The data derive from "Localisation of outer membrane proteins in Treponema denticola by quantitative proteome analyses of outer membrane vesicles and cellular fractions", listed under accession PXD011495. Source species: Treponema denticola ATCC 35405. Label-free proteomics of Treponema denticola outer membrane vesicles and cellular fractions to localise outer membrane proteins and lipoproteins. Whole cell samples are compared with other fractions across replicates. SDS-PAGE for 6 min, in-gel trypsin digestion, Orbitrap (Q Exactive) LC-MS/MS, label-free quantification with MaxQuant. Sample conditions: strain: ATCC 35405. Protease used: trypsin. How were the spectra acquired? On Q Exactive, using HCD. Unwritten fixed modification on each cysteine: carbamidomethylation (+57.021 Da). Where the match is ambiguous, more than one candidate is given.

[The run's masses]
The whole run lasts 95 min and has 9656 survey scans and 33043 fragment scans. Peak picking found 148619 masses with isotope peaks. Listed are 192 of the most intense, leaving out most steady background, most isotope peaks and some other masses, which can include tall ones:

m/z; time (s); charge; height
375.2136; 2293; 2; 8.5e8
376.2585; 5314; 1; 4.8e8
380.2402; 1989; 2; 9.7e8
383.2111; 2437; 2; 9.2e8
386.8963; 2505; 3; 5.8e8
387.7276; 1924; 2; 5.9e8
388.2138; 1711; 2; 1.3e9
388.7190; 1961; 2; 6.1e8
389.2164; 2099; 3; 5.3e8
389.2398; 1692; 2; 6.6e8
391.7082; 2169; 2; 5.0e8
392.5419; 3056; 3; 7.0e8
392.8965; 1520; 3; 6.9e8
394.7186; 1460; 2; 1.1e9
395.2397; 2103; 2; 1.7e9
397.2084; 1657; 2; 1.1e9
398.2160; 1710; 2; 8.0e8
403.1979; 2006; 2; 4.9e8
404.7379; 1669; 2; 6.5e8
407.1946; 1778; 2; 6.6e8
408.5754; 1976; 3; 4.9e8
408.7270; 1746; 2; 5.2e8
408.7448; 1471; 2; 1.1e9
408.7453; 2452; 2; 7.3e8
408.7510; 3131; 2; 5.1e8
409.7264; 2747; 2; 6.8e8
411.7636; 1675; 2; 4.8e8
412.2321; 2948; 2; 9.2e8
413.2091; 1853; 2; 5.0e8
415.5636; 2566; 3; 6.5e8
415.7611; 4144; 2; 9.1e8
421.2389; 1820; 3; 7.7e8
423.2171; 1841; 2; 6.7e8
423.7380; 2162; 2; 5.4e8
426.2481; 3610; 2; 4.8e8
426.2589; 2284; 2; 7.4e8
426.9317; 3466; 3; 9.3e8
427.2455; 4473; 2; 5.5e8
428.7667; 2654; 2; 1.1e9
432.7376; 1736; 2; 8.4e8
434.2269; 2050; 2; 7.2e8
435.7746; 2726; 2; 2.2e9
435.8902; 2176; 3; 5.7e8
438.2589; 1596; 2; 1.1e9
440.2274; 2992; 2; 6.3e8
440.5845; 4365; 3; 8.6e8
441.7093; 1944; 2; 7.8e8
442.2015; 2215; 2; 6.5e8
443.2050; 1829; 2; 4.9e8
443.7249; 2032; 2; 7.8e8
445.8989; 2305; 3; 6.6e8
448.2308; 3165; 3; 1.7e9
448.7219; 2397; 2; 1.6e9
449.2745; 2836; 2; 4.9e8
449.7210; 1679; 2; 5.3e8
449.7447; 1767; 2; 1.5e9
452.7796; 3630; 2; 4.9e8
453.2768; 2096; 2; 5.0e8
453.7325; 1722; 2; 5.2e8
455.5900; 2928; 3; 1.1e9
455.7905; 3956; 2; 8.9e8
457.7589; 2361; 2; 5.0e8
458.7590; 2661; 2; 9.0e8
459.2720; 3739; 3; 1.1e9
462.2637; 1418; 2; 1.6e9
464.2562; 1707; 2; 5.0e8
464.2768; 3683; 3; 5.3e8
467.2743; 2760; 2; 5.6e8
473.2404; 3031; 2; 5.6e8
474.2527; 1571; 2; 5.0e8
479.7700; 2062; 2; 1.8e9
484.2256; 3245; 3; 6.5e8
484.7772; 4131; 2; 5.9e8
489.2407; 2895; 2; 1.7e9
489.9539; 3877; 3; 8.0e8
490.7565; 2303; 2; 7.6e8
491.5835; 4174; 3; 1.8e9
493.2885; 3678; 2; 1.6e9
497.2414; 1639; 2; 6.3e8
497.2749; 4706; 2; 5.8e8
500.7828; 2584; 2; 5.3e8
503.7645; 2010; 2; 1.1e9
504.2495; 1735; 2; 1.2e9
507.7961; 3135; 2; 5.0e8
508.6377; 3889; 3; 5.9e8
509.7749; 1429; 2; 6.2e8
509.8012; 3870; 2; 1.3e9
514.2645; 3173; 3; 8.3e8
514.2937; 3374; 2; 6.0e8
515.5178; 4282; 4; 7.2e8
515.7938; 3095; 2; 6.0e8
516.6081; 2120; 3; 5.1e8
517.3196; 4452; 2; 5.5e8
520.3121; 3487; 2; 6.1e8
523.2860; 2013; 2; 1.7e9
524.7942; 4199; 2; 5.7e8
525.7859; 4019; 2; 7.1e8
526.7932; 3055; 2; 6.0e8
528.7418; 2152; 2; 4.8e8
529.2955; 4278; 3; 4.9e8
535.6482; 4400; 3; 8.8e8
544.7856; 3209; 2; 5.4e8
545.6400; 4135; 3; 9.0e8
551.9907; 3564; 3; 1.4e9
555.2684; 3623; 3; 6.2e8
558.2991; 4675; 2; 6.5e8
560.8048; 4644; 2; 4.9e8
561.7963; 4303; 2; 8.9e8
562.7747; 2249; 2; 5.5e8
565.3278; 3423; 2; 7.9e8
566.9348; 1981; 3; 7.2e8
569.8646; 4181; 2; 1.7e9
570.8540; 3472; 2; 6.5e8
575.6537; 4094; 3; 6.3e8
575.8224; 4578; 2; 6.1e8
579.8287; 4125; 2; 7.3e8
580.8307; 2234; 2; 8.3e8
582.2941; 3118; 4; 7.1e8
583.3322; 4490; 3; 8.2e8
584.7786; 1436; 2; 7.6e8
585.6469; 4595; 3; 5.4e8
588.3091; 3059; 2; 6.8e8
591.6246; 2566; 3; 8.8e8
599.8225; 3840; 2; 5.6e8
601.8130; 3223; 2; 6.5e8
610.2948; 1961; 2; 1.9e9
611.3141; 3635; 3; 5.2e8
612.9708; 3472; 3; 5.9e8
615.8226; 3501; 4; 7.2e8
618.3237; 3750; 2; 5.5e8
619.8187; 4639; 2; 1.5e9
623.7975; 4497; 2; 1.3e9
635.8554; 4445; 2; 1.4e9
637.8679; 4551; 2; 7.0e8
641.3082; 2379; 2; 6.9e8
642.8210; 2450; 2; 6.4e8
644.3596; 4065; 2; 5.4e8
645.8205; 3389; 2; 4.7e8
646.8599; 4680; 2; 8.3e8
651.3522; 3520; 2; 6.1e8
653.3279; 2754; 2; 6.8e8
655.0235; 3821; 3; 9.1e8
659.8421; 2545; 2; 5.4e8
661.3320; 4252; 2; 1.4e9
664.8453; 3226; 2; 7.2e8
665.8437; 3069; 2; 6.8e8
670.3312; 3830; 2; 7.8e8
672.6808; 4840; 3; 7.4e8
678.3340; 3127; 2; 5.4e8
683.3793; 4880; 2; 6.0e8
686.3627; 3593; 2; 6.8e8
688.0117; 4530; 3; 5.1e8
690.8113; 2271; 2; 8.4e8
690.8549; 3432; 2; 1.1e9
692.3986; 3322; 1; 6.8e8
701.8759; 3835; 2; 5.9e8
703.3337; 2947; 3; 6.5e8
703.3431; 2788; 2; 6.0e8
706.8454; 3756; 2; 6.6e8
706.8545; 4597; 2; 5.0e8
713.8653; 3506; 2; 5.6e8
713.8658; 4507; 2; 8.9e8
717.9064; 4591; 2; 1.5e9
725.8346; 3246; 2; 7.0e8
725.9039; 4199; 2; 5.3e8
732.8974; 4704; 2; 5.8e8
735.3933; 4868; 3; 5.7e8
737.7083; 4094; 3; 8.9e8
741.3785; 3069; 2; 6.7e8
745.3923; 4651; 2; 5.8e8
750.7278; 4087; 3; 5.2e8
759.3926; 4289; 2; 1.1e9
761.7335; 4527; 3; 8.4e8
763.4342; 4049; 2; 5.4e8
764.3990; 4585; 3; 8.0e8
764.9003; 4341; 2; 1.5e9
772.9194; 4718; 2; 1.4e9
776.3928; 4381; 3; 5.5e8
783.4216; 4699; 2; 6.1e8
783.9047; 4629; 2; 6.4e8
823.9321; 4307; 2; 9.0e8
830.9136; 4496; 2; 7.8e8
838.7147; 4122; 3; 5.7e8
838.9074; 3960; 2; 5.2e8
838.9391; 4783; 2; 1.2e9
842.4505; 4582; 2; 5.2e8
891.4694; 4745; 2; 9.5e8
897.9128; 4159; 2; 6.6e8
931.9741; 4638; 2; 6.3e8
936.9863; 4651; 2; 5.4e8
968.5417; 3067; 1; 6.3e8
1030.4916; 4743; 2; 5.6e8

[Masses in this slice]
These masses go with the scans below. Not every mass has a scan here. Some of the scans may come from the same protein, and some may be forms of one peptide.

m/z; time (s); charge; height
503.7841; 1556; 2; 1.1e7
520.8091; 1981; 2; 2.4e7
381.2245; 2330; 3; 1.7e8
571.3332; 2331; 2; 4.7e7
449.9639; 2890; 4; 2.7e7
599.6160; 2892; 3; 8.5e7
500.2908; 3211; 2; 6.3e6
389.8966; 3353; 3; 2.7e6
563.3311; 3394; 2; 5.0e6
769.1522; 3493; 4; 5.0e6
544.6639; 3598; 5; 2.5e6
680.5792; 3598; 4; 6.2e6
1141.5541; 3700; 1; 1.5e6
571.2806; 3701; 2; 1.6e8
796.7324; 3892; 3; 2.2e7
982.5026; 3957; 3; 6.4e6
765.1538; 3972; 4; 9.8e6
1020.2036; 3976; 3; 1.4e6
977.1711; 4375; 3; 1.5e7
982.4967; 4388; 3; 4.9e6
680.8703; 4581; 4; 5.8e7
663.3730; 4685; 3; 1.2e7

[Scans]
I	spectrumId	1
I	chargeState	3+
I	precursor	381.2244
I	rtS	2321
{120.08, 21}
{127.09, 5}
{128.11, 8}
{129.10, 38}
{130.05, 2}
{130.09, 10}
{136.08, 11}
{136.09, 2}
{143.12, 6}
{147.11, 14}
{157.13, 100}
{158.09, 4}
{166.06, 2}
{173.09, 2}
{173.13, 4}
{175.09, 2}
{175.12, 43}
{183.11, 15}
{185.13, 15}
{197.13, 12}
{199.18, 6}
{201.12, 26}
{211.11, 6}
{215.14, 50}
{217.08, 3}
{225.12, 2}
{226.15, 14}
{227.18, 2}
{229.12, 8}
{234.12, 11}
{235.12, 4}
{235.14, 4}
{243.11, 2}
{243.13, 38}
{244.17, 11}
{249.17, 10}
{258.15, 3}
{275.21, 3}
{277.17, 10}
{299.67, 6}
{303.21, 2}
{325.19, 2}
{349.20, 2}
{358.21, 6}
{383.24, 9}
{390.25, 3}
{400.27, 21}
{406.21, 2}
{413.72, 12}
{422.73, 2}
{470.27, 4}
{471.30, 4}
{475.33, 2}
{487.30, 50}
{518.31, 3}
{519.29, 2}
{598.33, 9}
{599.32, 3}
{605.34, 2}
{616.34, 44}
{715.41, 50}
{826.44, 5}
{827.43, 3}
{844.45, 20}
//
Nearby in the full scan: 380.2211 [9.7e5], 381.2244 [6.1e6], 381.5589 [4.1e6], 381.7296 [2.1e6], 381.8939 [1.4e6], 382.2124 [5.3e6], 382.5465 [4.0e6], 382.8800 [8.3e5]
Peak labels: y1 +R 175.12, y2 +K 303.21, y3 +P 400.27, y4 +S 487.30, y5 +E 616.34, y6 +V 715.41, y6 2+ 358.21, y7 +E 844.45, y7 2+ 422.73, b2 +AI 185.13, y1-NH3 158.09, y3-NH3 383.24, y4-NH3 470.27, y4-H2O 2+ 235.14, y5-H2O 598.33, y5-NH3 599.32, y5-H2O 2+ 299.67, y6-H2O 2+ 349.20, y7-H2O 826.44, y7-NH3 827.43, y7-H2O 2+ 413.72, a2 157.13, int(IL-CO) 199.18, int(EV-CO) 201.12, int(EV-H2O) 211.11, int(LE-CO) 215.14, int(ES) 217.08, int(LE-H2O) 225.12, int(PK) 226.15, int(IL) 227.18, int(EV) 229.12, int(LE) 243.13
Match: AILEVESPKR - confident, 99%
Protein: M18 family aminopeptidase (TDE_2589, Q73K28)

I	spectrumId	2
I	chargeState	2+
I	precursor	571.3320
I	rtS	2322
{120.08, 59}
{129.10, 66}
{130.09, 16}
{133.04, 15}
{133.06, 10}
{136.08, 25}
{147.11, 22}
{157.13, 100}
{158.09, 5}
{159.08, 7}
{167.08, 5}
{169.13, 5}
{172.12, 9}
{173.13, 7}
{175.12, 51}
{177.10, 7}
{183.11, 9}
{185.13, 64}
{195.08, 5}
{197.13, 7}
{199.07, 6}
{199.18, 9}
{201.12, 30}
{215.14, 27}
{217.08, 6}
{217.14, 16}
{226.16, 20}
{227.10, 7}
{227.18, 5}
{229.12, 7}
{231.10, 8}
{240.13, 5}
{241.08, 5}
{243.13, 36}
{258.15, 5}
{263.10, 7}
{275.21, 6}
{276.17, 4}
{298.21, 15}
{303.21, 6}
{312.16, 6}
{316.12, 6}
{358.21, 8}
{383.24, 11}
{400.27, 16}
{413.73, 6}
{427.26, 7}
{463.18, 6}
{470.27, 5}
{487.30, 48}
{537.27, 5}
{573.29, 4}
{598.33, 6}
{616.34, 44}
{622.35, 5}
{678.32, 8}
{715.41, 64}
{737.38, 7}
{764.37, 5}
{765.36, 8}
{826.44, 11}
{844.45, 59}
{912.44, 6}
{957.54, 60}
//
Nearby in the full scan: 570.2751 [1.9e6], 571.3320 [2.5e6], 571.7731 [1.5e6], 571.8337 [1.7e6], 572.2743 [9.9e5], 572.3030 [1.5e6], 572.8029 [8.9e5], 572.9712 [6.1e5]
The same neutral mass as scan 1, in a different charge state and at about the same time. Recurring here: that scan's y1, y2, y3, y4, y5, y6, y6 2+ and y7.
Peak labels: y1 +R 175.12, y2 +K 303.21, y3 +P 400.27, y4 +S 487.30, y5 +E 616.34, y6 +V 715.41, y6 2+ 358.21, y7 +E 844.45, y8 +L 957.54, b2 +AI 185.13, b3 +L 298.21, b4 +E 427.26, y1-NH3 158.09, y3-NH3 383.24, y4-NH3 470.27, y5-H2O 598.33, y7-H2O 826.44, y7-H2O 2+ 413.73, a2 157.13, int(ES-H2O) 199.07, int(IL-CO) 199.18, int(EV-CO) 201.12, int(LE-CO) 215.14, int(ES) 217.08, int(PK) 226.16, int(IL) 227.18, int(EV) 229.12, int(LE) 243.13
Match: AILEVESPKR - confident, 99%
Protein: M18 family aminopeptidase (TDE_2589, Q73K28)

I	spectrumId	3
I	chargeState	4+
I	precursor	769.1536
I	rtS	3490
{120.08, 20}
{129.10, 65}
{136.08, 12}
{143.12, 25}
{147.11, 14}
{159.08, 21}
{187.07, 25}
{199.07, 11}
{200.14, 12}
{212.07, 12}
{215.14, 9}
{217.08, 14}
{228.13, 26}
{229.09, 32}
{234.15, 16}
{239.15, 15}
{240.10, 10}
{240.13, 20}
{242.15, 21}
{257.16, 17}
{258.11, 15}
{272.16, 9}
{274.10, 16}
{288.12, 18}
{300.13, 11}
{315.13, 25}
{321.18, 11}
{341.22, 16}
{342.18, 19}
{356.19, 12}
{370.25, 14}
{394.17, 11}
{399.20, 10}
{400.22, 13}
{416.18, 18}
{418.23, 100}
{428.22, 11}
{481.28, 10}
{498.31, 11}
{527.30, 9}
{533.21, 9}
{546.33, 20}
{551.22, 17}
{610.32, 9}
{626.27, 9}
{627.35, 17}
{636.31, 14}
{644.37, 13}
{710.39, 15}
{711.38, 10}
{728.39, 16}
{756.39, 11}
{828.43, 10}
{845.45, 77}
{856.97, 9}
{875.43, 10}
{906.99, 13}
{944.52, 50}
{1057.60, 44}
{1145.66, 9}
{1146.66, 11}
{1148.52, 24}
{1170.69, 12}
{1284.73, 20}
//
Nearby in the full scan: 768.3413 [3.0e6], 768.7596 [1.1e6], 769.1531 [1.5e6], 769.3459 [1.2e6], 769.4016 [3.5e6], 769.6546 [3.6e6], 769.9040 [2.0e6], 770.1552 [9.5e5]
Peak labels: y1 +K 147.11, y2 +S 234.15, y3 +S 321.18, y4 +P 418.23, y5 +K 546.33, y8 +GNQ 845.45, y9 +V 944.52, y10 +L 1057.60, y11 +I 1170.69, y12 +N 1284.73, y17 2+ 906.99, b2 +KQ 257.16, b3 +L 370.25, b4 +Q 498.31, b5 +E 627.35, b6 +T 728.39, b7 +M[Oxidation] 875.43, b10 +SEG 1148.52, y1-H2O 129.10, y4-H2O 400.22, y8-NH3 828.43, b2-H2O 239.15, b2-NH3 240.13, b2-H2O 2+ 120.08, b4-NH3 481.28, b5-NH3 610.32, b6-H2O 710.39, b6-NH3 711.38, int(TG) 159.08, int(EG) 187.07, int(SE-H2O) 199.07, int(LN-CO) 200.14, int(IT) 215.14, int(SE) 217.08, int(LN) 228.13, int(QE-H2O) 240.10, int(QL) 242.15, int(QE) 258.11, int(GIT) 272.16, int(SEG) 274.10, int(TGE) 288.12, int(GNQ) 300.13, int(GEQ) 315.13, int(LNI) 341.22, int(QLN) 356.19, int(VGNQ) 399.20, int(TGEQ) 416.18, int(GEQL) 428.22
Match: KQLQETM[Oxidation]SEGITGEQLNILVGNQKPSSK - confident, 99%
Protein: M18 family aminopeptidase (TDE_2589, Q73K28)

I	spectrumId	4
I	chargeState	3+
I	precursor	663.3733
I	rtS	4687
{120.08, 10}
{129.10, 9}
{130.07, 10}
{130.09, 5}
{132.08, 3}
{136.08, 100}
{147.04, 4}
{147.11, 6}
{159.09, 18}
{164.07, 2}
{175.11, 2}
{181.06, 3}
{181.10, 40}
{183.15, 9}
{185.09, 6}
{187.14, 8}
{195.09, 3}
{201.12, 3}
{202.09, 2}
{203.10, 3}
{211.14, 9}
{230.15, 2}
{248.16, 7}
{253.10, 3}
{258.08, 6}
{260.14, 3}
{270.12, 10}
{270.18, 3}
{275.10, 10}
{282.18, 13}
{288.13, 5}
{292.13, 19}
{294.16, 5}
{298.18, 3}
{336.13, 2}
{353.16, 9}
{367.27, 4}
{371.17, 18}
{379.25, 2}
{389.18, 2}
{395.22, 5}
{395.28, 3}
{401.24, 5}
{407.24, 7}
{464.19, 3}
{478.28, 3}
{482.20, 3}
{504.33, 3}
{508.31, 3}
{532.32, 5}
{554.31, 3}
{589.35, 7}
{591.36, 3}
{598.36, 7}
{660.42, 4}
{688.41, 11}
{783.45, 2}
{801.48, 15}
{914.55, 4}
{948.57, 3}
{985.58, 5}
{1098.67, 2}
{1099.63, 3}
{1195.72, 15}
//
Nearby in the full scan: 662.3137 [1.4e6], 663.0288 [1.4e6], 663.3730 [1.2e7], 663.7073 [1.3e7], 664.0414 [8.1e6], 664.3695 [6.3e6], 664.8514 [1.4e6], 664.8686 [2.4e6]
Peak labels: y1 +K 147.11, y2 +T 248.16, y4 +IF 508.31, y7 2+ +HGV 401.24, y8 +I 914.55, y9 +A 985.58, y10 +L 1098.67, y11 +P 1195.72, y11 2+ 598.36, b2 +YQ 292.13, y1-H2O 129.10, y1-NH3 130.09, y2-H2O 230.15, y7-H2O 783.45, b2-NH3 275.10, int(TT-CO) 175.11, int(IP-CO) 183.15, int(TT-H2O) 185.09, int(HG) 195.09, int(TT) 203.10, int(IP) 211.14, int(WT-CO) 260.14, int(WT-H2O) 270.12, int(GVI) 270.18, int(PLA) 282.18, int(WT) 288.13, int(HGV) 294.16, int(WTT-H2O) 371.17, int(WTT) 389.18, int(IHGV) 407.24, int(PLAIH) 532.32, int(PLAIHG) 589.35, Imm-F 120.08, Imm-Y 136.08, Imm-W 159.09
Match: YQWTTIPLAIHGVIFTK - confident, 99%
Protein: M18 family aminopeptidase (TDE_2589, Q73K28)

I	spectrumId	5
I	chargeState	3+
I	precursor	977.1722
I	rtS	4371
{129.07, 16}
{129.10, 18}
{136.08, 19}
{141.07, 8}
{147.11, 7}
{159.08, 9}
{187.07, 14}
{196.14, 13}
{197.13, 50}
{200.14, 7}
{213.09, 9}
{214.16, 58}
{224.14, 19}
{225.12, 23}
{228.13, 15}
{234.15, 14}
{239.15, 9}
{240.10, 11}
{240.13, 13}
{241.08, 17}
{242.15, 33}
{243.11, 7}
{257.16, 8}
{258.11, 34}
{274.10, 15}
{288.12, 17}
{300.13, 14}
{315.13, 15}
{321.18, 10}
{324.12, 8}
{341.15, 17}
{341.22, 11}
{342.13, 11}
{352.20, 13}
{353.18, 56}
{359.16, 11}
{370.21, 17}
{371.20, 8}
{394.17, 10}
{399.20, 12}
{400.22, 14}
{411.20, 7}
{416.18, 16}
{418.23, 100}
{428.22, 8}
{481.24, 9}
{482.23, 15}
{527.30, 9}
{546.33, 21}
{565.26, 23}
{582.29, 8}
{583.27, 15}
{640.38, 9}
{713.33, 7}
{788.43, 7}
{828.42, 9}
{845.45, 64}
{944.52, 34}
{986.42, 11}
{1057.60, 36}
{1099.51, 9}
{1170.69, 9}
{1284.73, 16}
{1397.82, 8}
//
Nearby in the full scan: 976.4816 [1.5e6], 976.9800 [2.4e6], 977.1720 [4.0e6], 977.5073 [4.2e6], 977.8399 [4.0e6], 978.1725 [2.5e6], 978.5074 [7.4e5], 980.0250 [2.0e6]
Compared with scan 3, the neutral mass is about 144.09 Da lighter. The peaks in common include scan 3's y3, y4, y5, y8, y9, y10, y11 and y12.
Peak labels: y1 +K 147.11, y2 +S 234.15, y3 +S 321.18, y4 +P 418.23, y5 +K 546.33, y7 +NQ 788.43, y8 +G 845.45, y9 +V 944.52, y10 +L 1057.60, y11 +I 1170.69, y12 +N 1284.73, y13 +L 1397.82, b2 +QL 242.15, b3 +Q 370.21, y1-H2O 129.10, y4-H2O 400.22, y8-NH3 828.42, b2-H2O 224.14, b2-NH3 225.12, b3-H2O 352.20, b3-NH3 353.18, b4-H2O 481.24, b4-NH3 482.23, b5-H2O 582.29, b5-NH3 583.27, b6-H2O 713.33, b9-H2O 986.42, b10-H2O 1099.51, a2 214.16, int(TG-H2O) 141.07, int(TG) 159.08, int(EG) 187.07, int(LN-CO) 200.14, int(LN) 228.13, int(QE-H2O) 240.10, int(NQ) 243.11, int(QK) 257.16, int(QE) 258.11, int(SEG) 274.10, int(TGE) 288.12, int(GNQ) 300.13, int(GEQ) 315.13, int(QET-H2O) 341.15, int(LNI) 341.22, int(QET) 359.16, int(NQK) 371.20, int(VGNQ) 399.20, int(TGEQ) 416.18
Match: QLQETMSEGITGEQLNILVGNQKPSSK - confident, 99%
Protein: M18 family aminopeptidase (TDE_2589, Q73K28)

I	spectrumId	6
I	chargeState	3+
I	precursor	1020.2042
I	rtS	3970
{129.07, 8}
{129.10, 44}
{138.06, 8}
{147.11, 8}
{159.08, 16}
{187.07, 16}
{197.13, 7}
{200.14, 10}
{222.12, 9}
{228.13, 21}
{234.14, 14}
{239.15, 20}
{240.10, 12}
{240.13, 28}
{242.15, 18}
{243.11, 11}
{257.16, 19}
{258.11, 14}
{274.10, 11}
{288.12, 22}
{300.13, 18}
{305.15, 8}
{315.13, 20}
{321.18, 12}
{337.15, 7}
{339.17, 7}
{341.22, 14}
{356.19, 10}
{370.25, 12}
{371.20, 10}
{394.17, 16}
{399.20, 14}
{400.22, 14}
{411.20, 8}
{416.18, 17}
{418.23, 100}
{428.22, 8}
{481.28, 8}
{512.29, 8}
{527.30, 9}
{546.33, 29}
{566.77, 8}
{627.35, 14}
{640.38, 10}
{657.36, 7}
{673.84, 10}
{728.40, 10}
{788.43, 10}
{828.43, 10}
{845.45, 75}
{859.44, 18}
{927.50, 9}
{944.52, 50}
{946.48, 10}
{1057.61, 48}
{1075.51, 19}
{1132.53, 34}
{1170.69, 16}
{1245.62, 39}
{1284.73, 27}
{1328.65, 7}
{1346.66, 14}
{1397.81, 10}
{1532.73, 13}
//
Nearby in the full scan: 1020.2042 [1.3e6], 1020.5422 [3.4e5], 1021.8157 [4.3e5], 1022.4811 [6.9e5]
Peak labels: y1 +K 147.11, y2 +S 234.14, y3 +S 321.18, y4 +P 418.23, y5 +K 546.33, y7 +NQ 788.43, y8 +G 845.45, y9 +V 944.52, y10 +L 1057.61, y11 +I 1170.69, y12 +N 1284.73, y13 +L 1397.81, b2 +KQ 257.16, b3 +L 370.25, b5 +QE 627.35, b6 +T 728.40, b7 +M 859.44, b9 +SE 1075.51, b10 +G 1132.53, b10 2+ 566.77, b11 +I 1245.62, b12 +T 1346.66, b12 2+ 673.84, b14 +GE 1532.73, y1-H2O 129.10, y4-H2O 400.22, y6-NH3 657.36, y8-NH3 828.43, y9-NH3 927.50, b2-H2O 239.15, b2-NH3 240.13, b4-NH3 481.28, b12-H2O 1328.65, int(TG) 159.08, int(EG) 187.07, int(LN-CO) 200.14, int(LN) 228.13, int(QE-H2O) 240.10, int(QL) 242.15, int(NQ) 243.11, int(QE) 258.11, int(SEG) 274.10, int(TGE) 288.12, int(GNQ) 300.13, int(GEQ) 315.13, int(LNI) 341.22, int(QLN) 356.19, int(VGNQ) 399.20, int(TGEQ) 416.18
Match: KQLQETMSEGITGEQLNILVGNQKPSSK selected as M+1 - confident, 99%
Protein: M18 family aminopeptidase (TDE_2589, Q73K28)

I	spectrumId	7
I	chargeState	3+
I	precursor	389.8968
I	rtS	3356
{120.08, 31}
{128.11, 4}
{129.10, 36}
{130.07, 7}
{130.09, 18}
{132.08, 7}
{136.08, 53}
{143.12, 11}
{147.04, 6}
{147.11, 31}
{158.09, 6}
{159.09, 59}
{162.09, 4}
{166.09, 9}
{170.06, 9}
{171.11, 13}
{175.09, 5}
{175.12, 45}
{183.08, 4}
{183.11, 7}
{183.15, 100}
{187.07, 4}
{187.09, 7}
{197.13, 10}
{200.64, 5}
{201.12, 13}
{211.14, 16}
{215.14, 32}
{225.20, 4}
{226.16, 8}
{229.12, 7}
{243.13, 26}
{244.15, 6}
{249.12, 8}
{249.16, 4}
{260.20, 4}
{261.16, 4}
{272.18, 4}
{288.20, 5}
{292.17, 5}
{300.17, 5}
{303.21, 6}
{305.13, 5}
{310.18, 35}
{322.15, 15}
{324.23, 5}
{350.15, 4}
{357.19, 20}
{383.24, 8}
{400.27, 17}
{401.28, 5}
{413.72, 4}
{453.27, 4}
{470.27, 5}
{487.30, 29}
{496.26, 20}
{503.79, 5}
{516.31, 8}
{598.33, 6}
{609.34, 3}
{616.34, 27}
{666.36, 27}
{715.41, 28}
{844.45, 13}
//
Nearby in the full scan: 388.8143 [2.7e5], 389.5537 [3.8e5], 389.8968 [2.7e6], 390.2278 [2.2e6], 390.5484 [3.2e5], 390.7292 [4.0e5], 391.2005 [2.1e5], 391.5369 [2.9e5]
Against scan 1, this peptide measures about 26.02 Da heavier. Shared peaks include that scan's y1, y2, y3, y4, y5, y6 and y7. Shifted by that mass: that scan's b2 to 211.14.
Peak labels: y1 +R 175.12, y2 +K 303.21, y3 +P 400.27, y3 2+ 200.64, y4 +S 487.30, y4 2+ 244.15, y5 +E 616.34, y6 +V 715.41, y7 +E 844.45, b2 +[Delta:H(2)C(2)]-AI 211.14, b3 +L 324.23, b4 +E 453.27, y1-NH3 158.09, y3-NH3 383.24, y4-NH3 470.27, y5-H2O 598.33, y7-H2O 2+ 413.72, a2 183.15
Match: [Delta:H(2)C(2)]-AILEVESPKR - fairly confident, 85%
Protein: M18 family aminopeptidase (TDE_2589, Q73K28)

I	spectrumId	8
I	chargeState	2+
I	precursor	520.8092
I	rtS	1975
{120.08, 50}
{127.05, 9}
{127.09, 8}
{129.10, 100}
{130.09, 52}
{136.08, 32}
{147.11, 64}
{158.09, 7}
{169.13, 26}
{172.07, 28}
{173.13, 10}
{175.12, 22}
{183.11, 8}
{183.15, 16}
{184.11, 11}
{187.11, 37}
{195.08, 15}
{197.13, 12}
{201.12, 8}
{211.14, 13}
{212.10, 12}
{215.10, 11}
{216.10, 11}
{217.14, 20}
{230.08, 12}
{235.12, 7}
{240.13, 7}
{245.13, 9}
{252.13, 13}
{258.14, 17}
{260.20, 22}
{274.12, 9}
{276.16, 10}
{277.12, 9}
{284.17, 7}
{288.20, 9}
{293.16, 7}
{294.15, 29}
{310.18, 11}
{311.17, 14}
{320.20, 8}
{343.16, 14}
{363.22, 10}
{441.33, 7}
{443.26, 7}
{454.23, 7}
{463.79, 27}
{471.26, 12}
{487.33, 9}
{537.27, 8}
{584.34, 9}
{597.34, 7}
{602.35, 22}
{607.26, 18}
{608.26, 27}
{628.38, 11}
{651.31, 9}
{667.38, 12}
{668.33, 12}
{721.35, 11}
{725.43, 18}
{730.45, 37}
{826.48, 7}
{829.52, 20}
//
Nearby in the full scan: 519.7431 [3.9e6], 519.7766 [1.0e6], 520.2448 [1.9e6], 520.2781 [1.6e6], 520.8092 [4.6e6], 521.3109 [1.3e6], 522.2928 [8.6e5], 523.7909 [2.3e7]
Peak labels: y1 +K 147.11, y2 +L 260.20, y4 +NI 487.33, y5 +D 602.35, y6 +K 730.45, y7 +V 829.52, y8 2+ +P 463.79, b2 +NP 212.10, b3 +V 311.17, b6 +KDN 668.33, y1-H2O 129.10, y1-NH3 130.09, y5-H2O 584.34, b2-NH3 195.08, b3-H2O 293.16, b3-NH3 294.15, b5-NH3 537.27, b6-NH3 651.31, a2 184.11, int(DNI) 343.16, int(KDNI) 471.26, int(PVKDNI) 667.38
Match: NPVKDNILK - confident, 99%
Protein: M18 family aminopeptidase (TDE_2589, Q73K28)

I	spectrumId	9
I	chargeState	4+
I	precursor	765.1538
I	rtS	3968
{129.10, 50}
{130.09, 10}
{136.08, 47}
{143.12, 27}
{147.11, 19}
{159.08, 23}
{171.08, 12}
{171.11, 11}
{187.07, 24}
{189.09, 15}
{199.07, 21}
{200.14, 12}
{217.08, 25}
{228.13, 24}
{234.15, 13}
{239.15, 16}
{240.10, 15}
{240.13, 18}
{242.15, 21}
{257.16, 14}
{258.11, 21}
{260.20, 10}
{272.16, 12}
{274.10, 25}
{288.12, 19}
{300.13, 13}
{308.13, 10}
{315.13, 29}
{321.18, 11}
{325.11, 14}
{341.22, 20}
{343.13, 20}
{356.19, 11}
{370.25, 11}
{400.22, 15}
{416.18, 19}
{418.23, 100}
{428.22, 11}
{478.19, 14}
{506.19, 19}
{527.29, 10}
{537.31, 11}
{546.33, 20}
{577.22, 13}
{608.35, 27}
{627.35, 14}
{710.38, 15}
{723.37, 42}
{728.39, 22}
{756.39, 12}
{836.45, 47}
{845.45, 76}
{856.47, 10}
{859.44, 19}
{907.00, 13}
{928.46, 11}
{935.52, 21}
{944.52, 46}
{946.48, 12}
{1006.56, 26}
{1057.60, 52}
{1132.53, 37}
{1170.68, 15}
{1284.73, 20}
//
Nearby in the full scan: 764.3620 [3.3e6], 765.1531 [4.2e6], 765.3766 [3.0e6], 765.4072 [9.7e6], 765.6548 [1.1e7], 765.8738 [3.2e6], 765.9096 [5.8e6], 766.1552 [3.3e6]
Relative to scan 3, this peptide measures about 16.00 Da lighter. Shared peaks include scan 3's y4, y5, y8, y9, y10, y11, y12 and y17 2+. Moved by the same mass: scan 3's b7 to 859.44, b10 to 1132.53.
Peak labels: y1 +K 147.11, y2 +S 234.15, y3 +S 321.18, y4 +P 418.23, y5 +K 546.33, y8 +GNQ 845.45, y9 +V 944.52, y10 +L 1057.60, y11 +I 1170.68, y12 +N 1284.73, y16 2+ 856.47, y17 2+ +T 907.00, b2 +KQ 257.16, b3 +L 370.25, b5 +QE 627.35, b6 +T 728.39, b7 +M 859.44, b10 +SEG 1132.53, y1-H2O 129.10, y1-NH3 130.09, y4-H2O 400.22, b2-H2O 239.15, b2-NH3 240.13, b6-H2O 710.38, b8-H2O 928.46, int(GI-CO) 143.12, int(TG) 159.08, int(GI) 171.11, int(EG) 187.07, int(SE-CO) 189.09, int(SE-H2O) 199.07, int(LN-CO) 200.14, int(SE) 217.08, int(LN) 228.13, int(QE-H2O) 240.10, int(QL) 242.15, int(QE) 258.11, int(GIT) 272.16, int(SEG) 274.10, int(TGE) 288.12, int(GNQ) 300.13, int(GEQ) 315.13, int(LNI) 341.22, int(QLN) 356.19, int(TGEQ) 416.18, int(GEQL) 428.22
Match: KQLQETMSEGITGEQLNILVGNQKPSSK - confident, 99%
Protein: M18 family aminopeptidase (TDE_2589, Q73K28)

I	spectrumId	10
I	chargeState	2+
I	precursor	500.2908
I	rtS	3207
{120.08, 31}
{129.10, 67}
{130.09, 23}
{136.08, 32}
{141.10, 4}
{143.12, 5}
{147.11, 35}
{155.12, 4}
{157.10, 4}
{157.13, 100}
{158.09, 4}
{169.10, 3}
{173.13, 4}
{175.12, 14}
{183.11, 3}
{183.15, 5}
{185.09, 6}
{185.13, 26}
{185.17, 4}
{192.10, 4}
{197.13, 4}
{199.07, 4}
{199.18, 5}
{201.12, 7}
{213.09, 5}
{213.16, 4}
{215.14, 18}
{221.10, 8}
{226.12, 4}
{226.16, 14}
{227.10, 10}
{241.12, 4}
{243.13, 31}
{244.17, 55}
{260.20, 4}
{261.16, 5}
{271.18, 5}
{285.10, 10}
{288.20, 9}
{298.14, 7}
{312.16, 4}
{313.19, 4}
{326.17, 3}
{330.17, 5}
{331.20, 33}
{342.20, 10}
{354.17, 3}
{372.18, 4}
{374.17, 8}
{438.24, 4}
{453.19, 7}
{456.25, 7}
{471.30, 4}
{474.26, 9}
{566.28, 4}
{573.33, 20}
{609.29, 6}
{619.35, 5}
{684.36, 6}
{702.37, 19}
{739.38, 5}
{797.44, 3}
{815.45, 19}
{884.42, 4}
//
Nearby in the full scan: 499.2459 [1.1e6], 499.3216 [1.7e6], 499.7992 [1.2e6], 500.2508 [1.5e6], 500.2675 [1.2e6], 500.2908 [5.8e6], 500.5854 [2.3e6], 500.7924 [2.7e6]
Against scan 2, this peptide measures about 142.08 Da lighter. Recurring here: that scan's b2. Shifted by that mass: scan 2's y5 to 474.26 (y4 here), y6 to 573.33 (y5 here), y7 to 702.37 (y6 here), y8 to 815.45 (y7 here).
Peak labels: y1 +K 147.11, y2 +P 244.17, y3 +S 331.20, y4 +E[Methyl] 474.26, y5 +V 573.33, y6 +E 702.37, y7 +L 815.45, b2 +AI 185.13, y1-H2O 129.10, y1-NH3 130.09, y2-H2O 226.16, y3-H2O 313.19, y4-H2O 456.25, y6-H2O 684.36, y7-H2O 797.44, a2 157.13, int(SP-CO) 157.10, int(SP) 185.09, int(LE-CO) 215.14, int(LE) 243.13, int(VE[Methyl]S-H2O) 312.16, int(VE[Methyl]S) 330.17, int(LEV) 342.20, int(EVE[Methyl]-H2O) 354.17, int(EVE[Methyl]) 372.18
Match: AILEVE[Methyl]SPK - fairly confident, 90%
Protein: M18 family aminopeptidase (TDE_2589, Q73K28)

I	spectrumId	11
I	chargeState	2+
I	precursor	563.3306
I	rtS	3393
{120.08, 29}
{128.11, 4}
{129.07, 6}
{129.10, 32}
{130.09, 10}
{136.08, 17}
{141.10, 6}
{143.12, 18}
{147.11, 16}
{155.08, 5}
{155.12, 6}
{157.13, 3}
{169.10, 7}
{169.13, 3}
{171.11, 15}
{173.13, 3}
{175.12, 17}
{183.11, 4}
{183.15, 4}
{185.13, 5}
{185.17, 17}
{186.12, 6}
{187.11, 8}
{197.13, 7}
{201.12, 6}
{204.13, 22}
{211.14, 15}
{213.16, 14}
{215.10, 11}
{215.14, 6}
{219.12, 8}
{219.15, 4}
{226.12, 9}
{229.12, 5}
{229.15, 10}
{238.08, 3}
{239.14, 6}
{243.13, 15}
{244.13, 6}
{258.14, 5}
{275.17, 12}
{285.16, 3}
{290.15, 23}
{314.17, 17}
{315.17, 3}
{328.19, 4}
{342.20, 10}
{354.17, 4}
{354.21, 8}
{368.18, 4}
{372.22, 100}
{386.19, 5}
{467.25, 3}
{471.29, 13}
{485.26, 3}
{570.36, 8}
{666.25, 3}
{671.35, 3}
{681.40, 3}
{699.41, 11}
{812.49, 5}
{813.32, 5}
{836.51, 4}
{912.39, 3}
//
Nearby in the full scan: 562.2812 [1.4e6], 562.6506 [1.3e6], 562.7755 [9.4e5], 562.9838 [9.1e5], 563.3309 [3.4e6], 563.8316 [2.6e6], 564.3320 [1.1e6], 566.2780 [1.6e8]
Peak labels: y1 +K 147.11, y2 +G 204.13, y3 +A 275.17, y4 +P 372.22, y5 +V 471.29, y6 +V 570.36, y7 +E 699.41, y8 +L 812.49, b2 +VA 171.11, b3 +E[Methyl] 314.17, y1-H2O 129.10, y1-NH3 130.09, y2-H2O 186.12, y2-NH3 187.11, y3-NH3 258.14, y4-H2O 354.21, y7-H2O 681.40, a2 143.12, int(AG) 129.07, int(PA-CO) 141.10, int(PA) 169.10, int(VP-CO) 169.13, int(VP) 197.13, int(EV-CO) 201.12, int(AE[Methyl]) 215.10, int(LE-CO) 215.14, int(PAG) 226.12, int(EV) 229.12, int(LE) 243.13, int(AE[Methyl]L) 328.19, int(LEV) 342.20, int(E[Methyl]LE-H2O) 368.18, int(E[Methyl]LE) 386.19, int(E[Methyl]LEV) 485.26
Match: VAE[Methyl]LEVVPAGK - fairly confident, 90%
Protein: M18 family aminopeptidase (TDE_2589, Q73K28)

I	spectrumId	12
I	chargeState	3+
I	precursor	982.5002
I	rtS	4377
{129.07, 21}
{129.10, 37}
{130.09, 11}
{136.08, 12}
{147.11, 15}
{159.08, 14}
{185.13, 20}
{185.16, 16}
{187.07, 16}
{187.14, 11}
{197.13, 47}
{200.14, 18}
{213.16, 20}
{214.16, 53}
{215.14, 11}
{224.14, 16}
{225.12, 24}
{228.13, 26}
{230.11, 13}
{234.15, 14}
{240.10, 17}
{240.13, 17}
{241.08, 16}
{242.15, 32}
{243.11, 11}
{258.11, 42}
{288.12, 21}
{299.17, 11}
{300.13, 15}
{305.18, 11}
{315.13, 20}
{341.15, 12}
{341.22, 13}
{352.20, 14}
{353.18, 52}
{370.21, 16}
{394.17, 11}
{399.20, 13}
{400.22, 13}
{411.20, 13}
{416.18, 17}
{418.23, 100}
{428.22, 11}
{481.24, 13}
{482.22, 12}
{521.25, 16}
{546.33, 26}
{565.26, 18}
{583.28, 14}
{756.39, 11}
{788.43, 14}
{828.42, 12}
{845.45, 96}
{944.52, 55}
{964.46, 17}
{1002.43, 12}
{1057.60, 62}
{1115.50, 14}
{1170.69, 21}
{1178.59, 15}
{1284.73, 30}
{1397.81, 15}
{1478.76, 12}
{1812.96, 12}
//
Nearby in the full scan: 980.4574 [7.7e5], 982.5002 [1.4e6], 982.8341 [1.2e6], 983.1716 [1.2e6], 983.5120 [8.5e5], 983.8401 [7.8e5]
Relative to scan 5, this peptide measures about 15.98 Da heavier. The peaks in common include that scan's y5, y7, y8, y9, y10, y11, y12 and y13.
Peak labels: y1 +K 147.11, y2 +S 234.15, y4 +PS 418.23, y5 +K 546.33, y7 +NQ 788.43, y8 +G 845.45, y9 +V 944.52, y10 +L 1057.60, y11 +I 1170.69, y12 +N 1284.73, y13 +L 1397.81, b2 +QL 242.15, b3 +Q 370.21, y1-H2O 129.10, y1-NH3 130.09, y4-H2O 400.22, y8-NH3 828.42, b2-H2O 224.14, b2-NH3 225.12, b3-H2O 352.20, b3-NH3 353.18, b4-H2O 481.24, b4-NH3 482.22, b5-NH3 583.28, b9-H2O 1002.43, b10-H2O 1115.50, a2 214.16, int(TG) 159.08, int(LV-CO) 185.16, int(EG) 187.07, int(IT-CO) 187.14, int(IT-H2O) 197.13, int(LN-CO) 200.14, int(LV) 213.16, int(IT) 215.14, int(LN) 228.13, int(QE-CO) 230.11, int(QE-H2O) 240.10, int(NQ) 243.11, int(QE) 258.11, int(TGE) 288.12, int(GNQ) 300.13, int(GEQ) 315.13, int(LNI) 341.22, int(VGNQ) 399.20, int(TGEQ) 416.18
Match: QLQETM[Oxidation]SEGITGEQLNILVGNQKPSSK - confident, 99%
Protein: M18 family aminopeptidase (TDE_2589, Q73K28)

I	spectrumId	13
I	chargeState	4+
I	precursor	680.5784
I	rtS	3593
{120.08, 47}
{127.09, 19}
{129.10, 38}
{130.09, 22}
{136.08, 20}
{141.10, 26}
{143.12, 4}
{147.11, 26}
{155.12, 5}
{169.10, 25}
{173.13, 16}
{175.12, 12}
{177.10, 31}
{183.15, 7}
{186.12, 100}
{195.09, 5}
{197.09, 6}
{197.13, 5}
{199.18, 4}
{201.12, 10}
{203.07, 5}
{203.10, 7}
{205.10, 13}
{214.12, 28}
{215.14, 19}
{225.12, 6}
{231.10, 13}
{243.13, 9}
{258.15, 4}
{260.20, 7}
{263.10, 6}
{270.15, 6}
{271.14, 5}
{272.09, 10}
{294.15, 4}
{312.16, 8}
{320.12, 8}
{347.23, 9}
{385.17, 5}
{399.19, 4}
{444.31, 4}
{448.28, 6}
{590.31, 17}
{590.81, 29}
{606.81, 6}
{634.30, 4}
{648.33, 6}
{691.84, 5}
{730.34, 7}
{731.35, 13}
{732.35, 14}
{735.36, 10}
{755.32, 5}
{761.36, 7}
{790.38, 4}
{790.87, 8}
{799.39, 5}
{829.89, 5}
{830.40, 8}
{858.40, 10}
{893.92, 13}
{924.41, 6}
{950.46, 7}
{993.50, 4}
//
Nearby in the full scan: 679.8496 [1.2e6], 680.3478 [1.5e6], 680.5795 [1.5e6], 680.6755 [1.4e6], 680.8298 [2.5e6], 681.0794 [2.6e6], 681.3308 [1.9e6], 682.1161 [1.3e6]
Peak labels: y1 +K 147.11, y2 +L 260.20, y3 +S 347.23, y4 +T 448.28, y10 2+ 606.81, y13 2+ +GHD 761.36, y14 2+ +H 829.89, y15 2+ +G 858.40, y16 2+ +A 893.92, y17 2+ +I 950.46, b2 +NV 214.12, b3 +G 271.14, y1-H2O 129.10, y1-NH3 130.09, b2-NH3 197.09, a2 186.12, int(SL-CO) 173.13, int(GF-CO) 177.10, int(GH) 195.09, int(SL) 201.12, int(DS) 203.07, int(GF) 205.10, int(FD) 263.10, int(GFD) 320.12, Imm-F 120.08, Imm-Y 136.08, y14 2+ M+1 830.40
Match: NVGFDSSLIAGHGHDDRVCAYTSLK - confident, 99%
Protein: M18 family aminopeptidase (TDE_2589, Q73K28)

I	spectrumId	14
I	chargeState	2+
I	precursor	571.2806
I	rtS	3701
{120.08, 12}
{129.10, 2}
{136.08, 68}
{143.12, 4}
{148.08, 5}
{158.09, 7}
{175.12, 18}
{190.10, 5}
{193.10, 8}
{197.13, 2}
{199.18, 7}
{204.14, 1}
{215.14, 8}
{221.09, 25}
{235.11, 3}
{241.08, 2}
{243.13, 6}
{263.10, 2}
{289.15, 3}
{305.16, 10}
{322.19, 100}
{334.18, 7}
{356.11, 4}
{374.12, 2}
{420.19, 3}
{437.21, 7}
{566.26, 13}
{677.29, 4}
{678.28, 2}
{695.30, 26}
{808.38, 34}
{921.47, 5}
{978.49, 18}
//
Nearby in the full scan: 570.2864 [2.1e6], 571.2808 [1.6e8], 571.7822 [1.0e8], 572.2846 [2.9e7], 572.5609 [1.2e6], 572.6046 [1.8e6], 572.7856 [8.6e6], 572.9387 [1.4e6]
Peak labels: y1 +R 175.12, y2 +F 322.19, y3 +D 437.21, y4 +E 566.26, y5 +E 695.30, y6 +I 808.38, y7 +I 921.47, y8 +G 978.49, b2 +YG 221.09, b3 +I 334.18, y1-NH3 158.09, y2-NH3 305.16, y3-NH3 420.19, y5-H2O 677.29, y5-NH3 678.28, a2 193.10, int(IE-CO) 215.14, int(DF-CO) 235.11, int(IE) 243.13, int(DF) 263.10, int(EED-H2O) 356.11, int(EED) 374.12, Imm-F 120.08, Imm-Y 136.08
Match: YGIIEEDFR - confident, 99%
Protein: M18 family aminopeptidase (TDE_2589, Q73K28)

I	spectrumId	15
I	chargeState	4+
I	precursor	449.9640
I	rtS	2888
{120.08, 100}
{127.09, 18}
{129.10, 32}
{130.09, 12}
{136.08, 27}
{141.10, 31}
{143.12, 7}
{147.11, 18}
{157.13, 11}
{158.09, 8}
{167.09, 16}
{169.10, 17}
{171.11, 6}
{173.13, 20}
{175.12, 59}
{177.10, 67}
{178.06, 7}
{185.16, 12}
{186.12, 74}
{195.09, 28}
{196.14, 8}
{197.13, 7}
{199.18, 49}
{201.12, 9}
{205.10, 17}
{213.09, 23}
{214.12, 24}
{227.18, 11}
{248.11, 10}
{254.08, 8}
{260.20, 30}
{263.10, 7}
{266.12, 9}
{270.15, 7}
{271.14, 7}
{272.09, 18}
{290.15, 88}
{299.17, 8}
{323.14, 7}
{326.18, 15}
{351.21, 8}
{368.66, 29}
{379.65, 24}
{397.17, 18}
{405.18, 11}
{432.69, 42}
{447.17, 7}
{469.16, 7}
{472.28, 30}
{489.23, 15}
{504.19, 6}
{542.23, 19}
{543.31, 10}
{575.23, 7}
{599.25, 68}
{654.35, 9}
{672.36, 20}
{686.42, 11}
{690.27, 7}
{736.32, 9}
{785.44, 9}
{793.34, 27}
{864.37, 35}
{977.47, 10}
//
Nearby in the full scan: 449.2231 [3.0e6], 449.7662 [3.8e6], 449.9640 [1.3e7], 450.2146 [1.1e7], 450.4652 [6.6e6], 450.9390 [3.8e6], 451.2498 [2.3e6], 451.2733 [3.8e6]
Against scan 13, the neutral mass is about 922.46 Da lighter. Shared peaks include that scan's b2 and b3. Shifted by that mass, divided by the ion's charge: scan 13's y14 2+ to 368.66 (y6 2+ here), y15 2+ to 397.17 (y7 2+ here), y16 2+ to 432.69 (y8 2+ here), y17 2+ to 489.23 (y9 2+ here).
Peak labels: y1 +R 175.12, y2 +D 290.15, y3 +D 405.18, y4 +H 542.23, y5 +G 599.25, y6 +H 736.32, y6 2+ 368.66, y7 +G 793.34, y7 2+ 397.17, y8 +A 864.37, y8 2+ 432.69, y9 2+ +I 489.23, b2 +NV 214.12, b3 +G 271.14, y1-NH3 158.09, b7-NH3 690.27, a2 186.12, int(GH-CO) 167.09, int(SL-CO) 173.13, int(GF-CO) 177.10, int(GH) 195.09, int(LI-CO) 199.18, int(SL) 201.12, int(GF) 205.10, int(LI) 227.18, int(FD) 263.10, int(AGH) 266.12, int(AGHG) 323.14, int(HGHD) 447.17, Imm-F 120.08
Match: NVGFDSSLIAGHGHDDR - confident, 99%
Protein: M18 family aminopeptidase (TDE_2589, Q73K28)

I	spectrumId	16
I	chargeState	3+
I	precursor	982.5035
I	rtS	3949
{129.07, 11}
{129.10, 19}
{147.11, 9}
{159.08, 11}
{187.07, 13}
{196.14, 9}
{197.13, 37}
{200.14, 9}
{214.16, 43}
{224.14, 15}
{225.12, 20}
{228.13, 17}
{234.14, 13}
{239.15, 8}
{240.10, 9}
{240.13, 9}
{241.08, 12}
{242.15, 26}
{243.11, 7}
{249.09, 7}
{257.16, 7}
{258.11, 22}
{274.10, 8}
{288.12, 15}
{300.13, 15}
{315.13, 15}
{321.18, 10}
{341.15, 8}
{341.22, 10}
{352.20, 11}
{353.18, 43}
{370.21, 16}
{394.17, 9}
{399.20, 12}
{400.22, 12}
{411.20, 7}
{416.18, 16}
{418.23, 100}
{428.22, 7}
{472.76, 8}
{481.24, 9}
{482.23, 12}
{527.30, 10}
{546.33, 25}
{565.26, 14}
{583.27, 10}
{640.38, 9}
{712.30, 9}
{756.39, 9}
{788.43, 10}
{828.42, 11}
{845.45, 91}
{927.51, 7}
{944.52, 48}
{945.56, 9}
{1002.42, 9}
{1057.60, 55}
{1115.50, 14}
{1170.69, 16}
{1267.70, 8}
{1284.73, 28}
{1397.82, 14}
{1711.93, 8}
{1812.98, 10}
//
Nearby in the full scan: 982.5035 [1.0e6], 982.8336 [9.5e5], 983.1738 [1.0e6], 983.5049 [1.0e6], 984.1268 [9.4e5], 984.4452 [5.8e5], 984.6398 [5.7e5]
Same precursor as scan 12, but 7 min earlier. The peaks in common include that scan's y5, y7, y8, y9, y10, y11, y12 and y13.
Peak labels: y1 +K 147.11, y2 +S 234.14, y3 +S 321.18, y4 +P 418.23, y5 +K 546.33, y7 +NQ 788.43, y8 +G 845.45, y9 +V 944.52, y9 2+ 472.76, y10 +L 1057.60, y11 +I 1170.69, y12 +N 1284.73, y13 +L 1397.82, y16 +GEQ 1711.93, y17 +T 1812.98, b2 +QL 242.15, b3 +Q 370.21, y1-H2O 129.10, y4-H2O 400.22, y8-NH3 828.42, y12-NH3 1267.70, b2-H2O 224.14, b2-NH3 225.12, b3-H2O 352.20, b3-NH3 353.18, b4-H2O 481.24, b4-NH3 482.23, b5-NH3 583.27, b9-H2O 1002.42, b10-H2O 1115.50, a2 214.16, int(TG) 159.08, int(EG) 187.07, int(LN-CO) 200.14, int(LN) 228.13, int(QE-H2O) 240.10, int(NQ) 243.11, int(TM[Oxidation]) 249.09, int(QK) 257.16, int(QE) 258.11, int(SEG) 274.10, int(TGE) 288.12, int(GNQ) 300.13, int(GEQ) 315.13, int(LNI) 341.22, int(VGNQ) 399.20, int(TGEQ) 416.18
Match: QLQETM[Oxidation]SEGITGEQLNILVGNQKPSSK - confident, 99%
Protein: M18 family aminopeptidase (TDE_2589, Q73K28)

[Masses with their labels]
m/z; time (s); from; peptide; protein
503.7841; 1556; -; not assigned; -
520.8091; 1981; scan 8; NPVKDNILK; M18 family aminopeptidase (Q73K28)
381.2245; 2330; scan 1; AILEVESPKR; M18 family aminopeptidase (Q73K28)
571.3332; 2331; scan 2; AILEVESPKR; M18 family aminopeptidase (Q73K28)
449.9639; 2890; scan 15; NVGFDSSLIAGHGHDDR; M18 family aminopeptidase (Q73K28)
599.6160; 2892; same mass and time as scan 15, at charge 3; NVGFDSSLIAGHGHDDR; M18 family aminopeptidase (Q73K28)
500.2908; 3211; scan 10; AILEVE[Methyl]SPK; M18 family aminopeptidase (Q73K28)
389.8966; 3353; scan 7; [Delta:H(2)C(2)]-AILEVESPKR; M18 family aminopeptidase (Q73K28)
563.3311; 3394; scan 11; VAE[Methyl]LEVVPAGK; M18 family aminopeptidase (Q73K28)
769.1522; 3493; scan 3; KQLQETM[Oxidation]SEGITGEQLNILVGNQKPSSK; M18 family aminopeptidase (Q73K28)
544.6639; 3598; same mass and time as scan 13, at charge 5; NVGFDSSLIAGHGHDDRVCAYTSLK; M18 family aminopeptidase (Q73K28)
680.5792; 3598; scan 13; NVGFDSSLIAGHGHDDRVCAYTSLK; M18 family aminopeptidase (Q73K28)
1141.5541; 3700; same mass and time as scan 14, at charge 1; YGIIEEDFR; M18 family aminopeptidase (Q73K28)
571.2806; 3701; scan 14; YGIIEEDFR; M18 family aminopeptidase (Q73K28)
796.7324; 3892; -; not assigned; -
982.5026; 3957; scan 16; QLQETM[Oxidation]SEGITGEQLNILVGNQKPSSK; M18 family aminopeptidase (Q73K28)
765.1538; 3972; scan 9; KQLQETMSEGITGEQLNILVGNQKPSSK; M18 family aminopeptidase (Q73K28)
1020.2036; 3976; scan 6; KQLQETMSEGITGEQLNILVGNQKPSSK selected as M+1; M18 family aminopeptidase (Q73K28)
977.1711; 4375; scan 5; QLQETMSEGITGEQLNILVGNQKPSSK; M18 family aminopeptidase (Q73K28)
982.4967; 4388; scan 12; QLQETM[Oxidation]SEGITGEQLNILVGNQKPSSK; M18 family aminopeptidase (Q73K28)
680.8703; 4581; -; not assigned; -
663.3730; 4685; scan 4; YQWTTIPLAIHGVIFTK; M18 family aminopeptidase (Q73K28)

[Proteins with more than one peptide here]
- Scans 1, 2, 3, 4, 5, 6, 7, 8, 9, 10, 11, 12, 13, 14, 15 and 16: 10 peptides of M18 family aminopeptidase (TDE_2589, Q73K28). These scans cover residues 134-150, 180-207, 219-227, 233-252 and 255-289 of its 468 residues.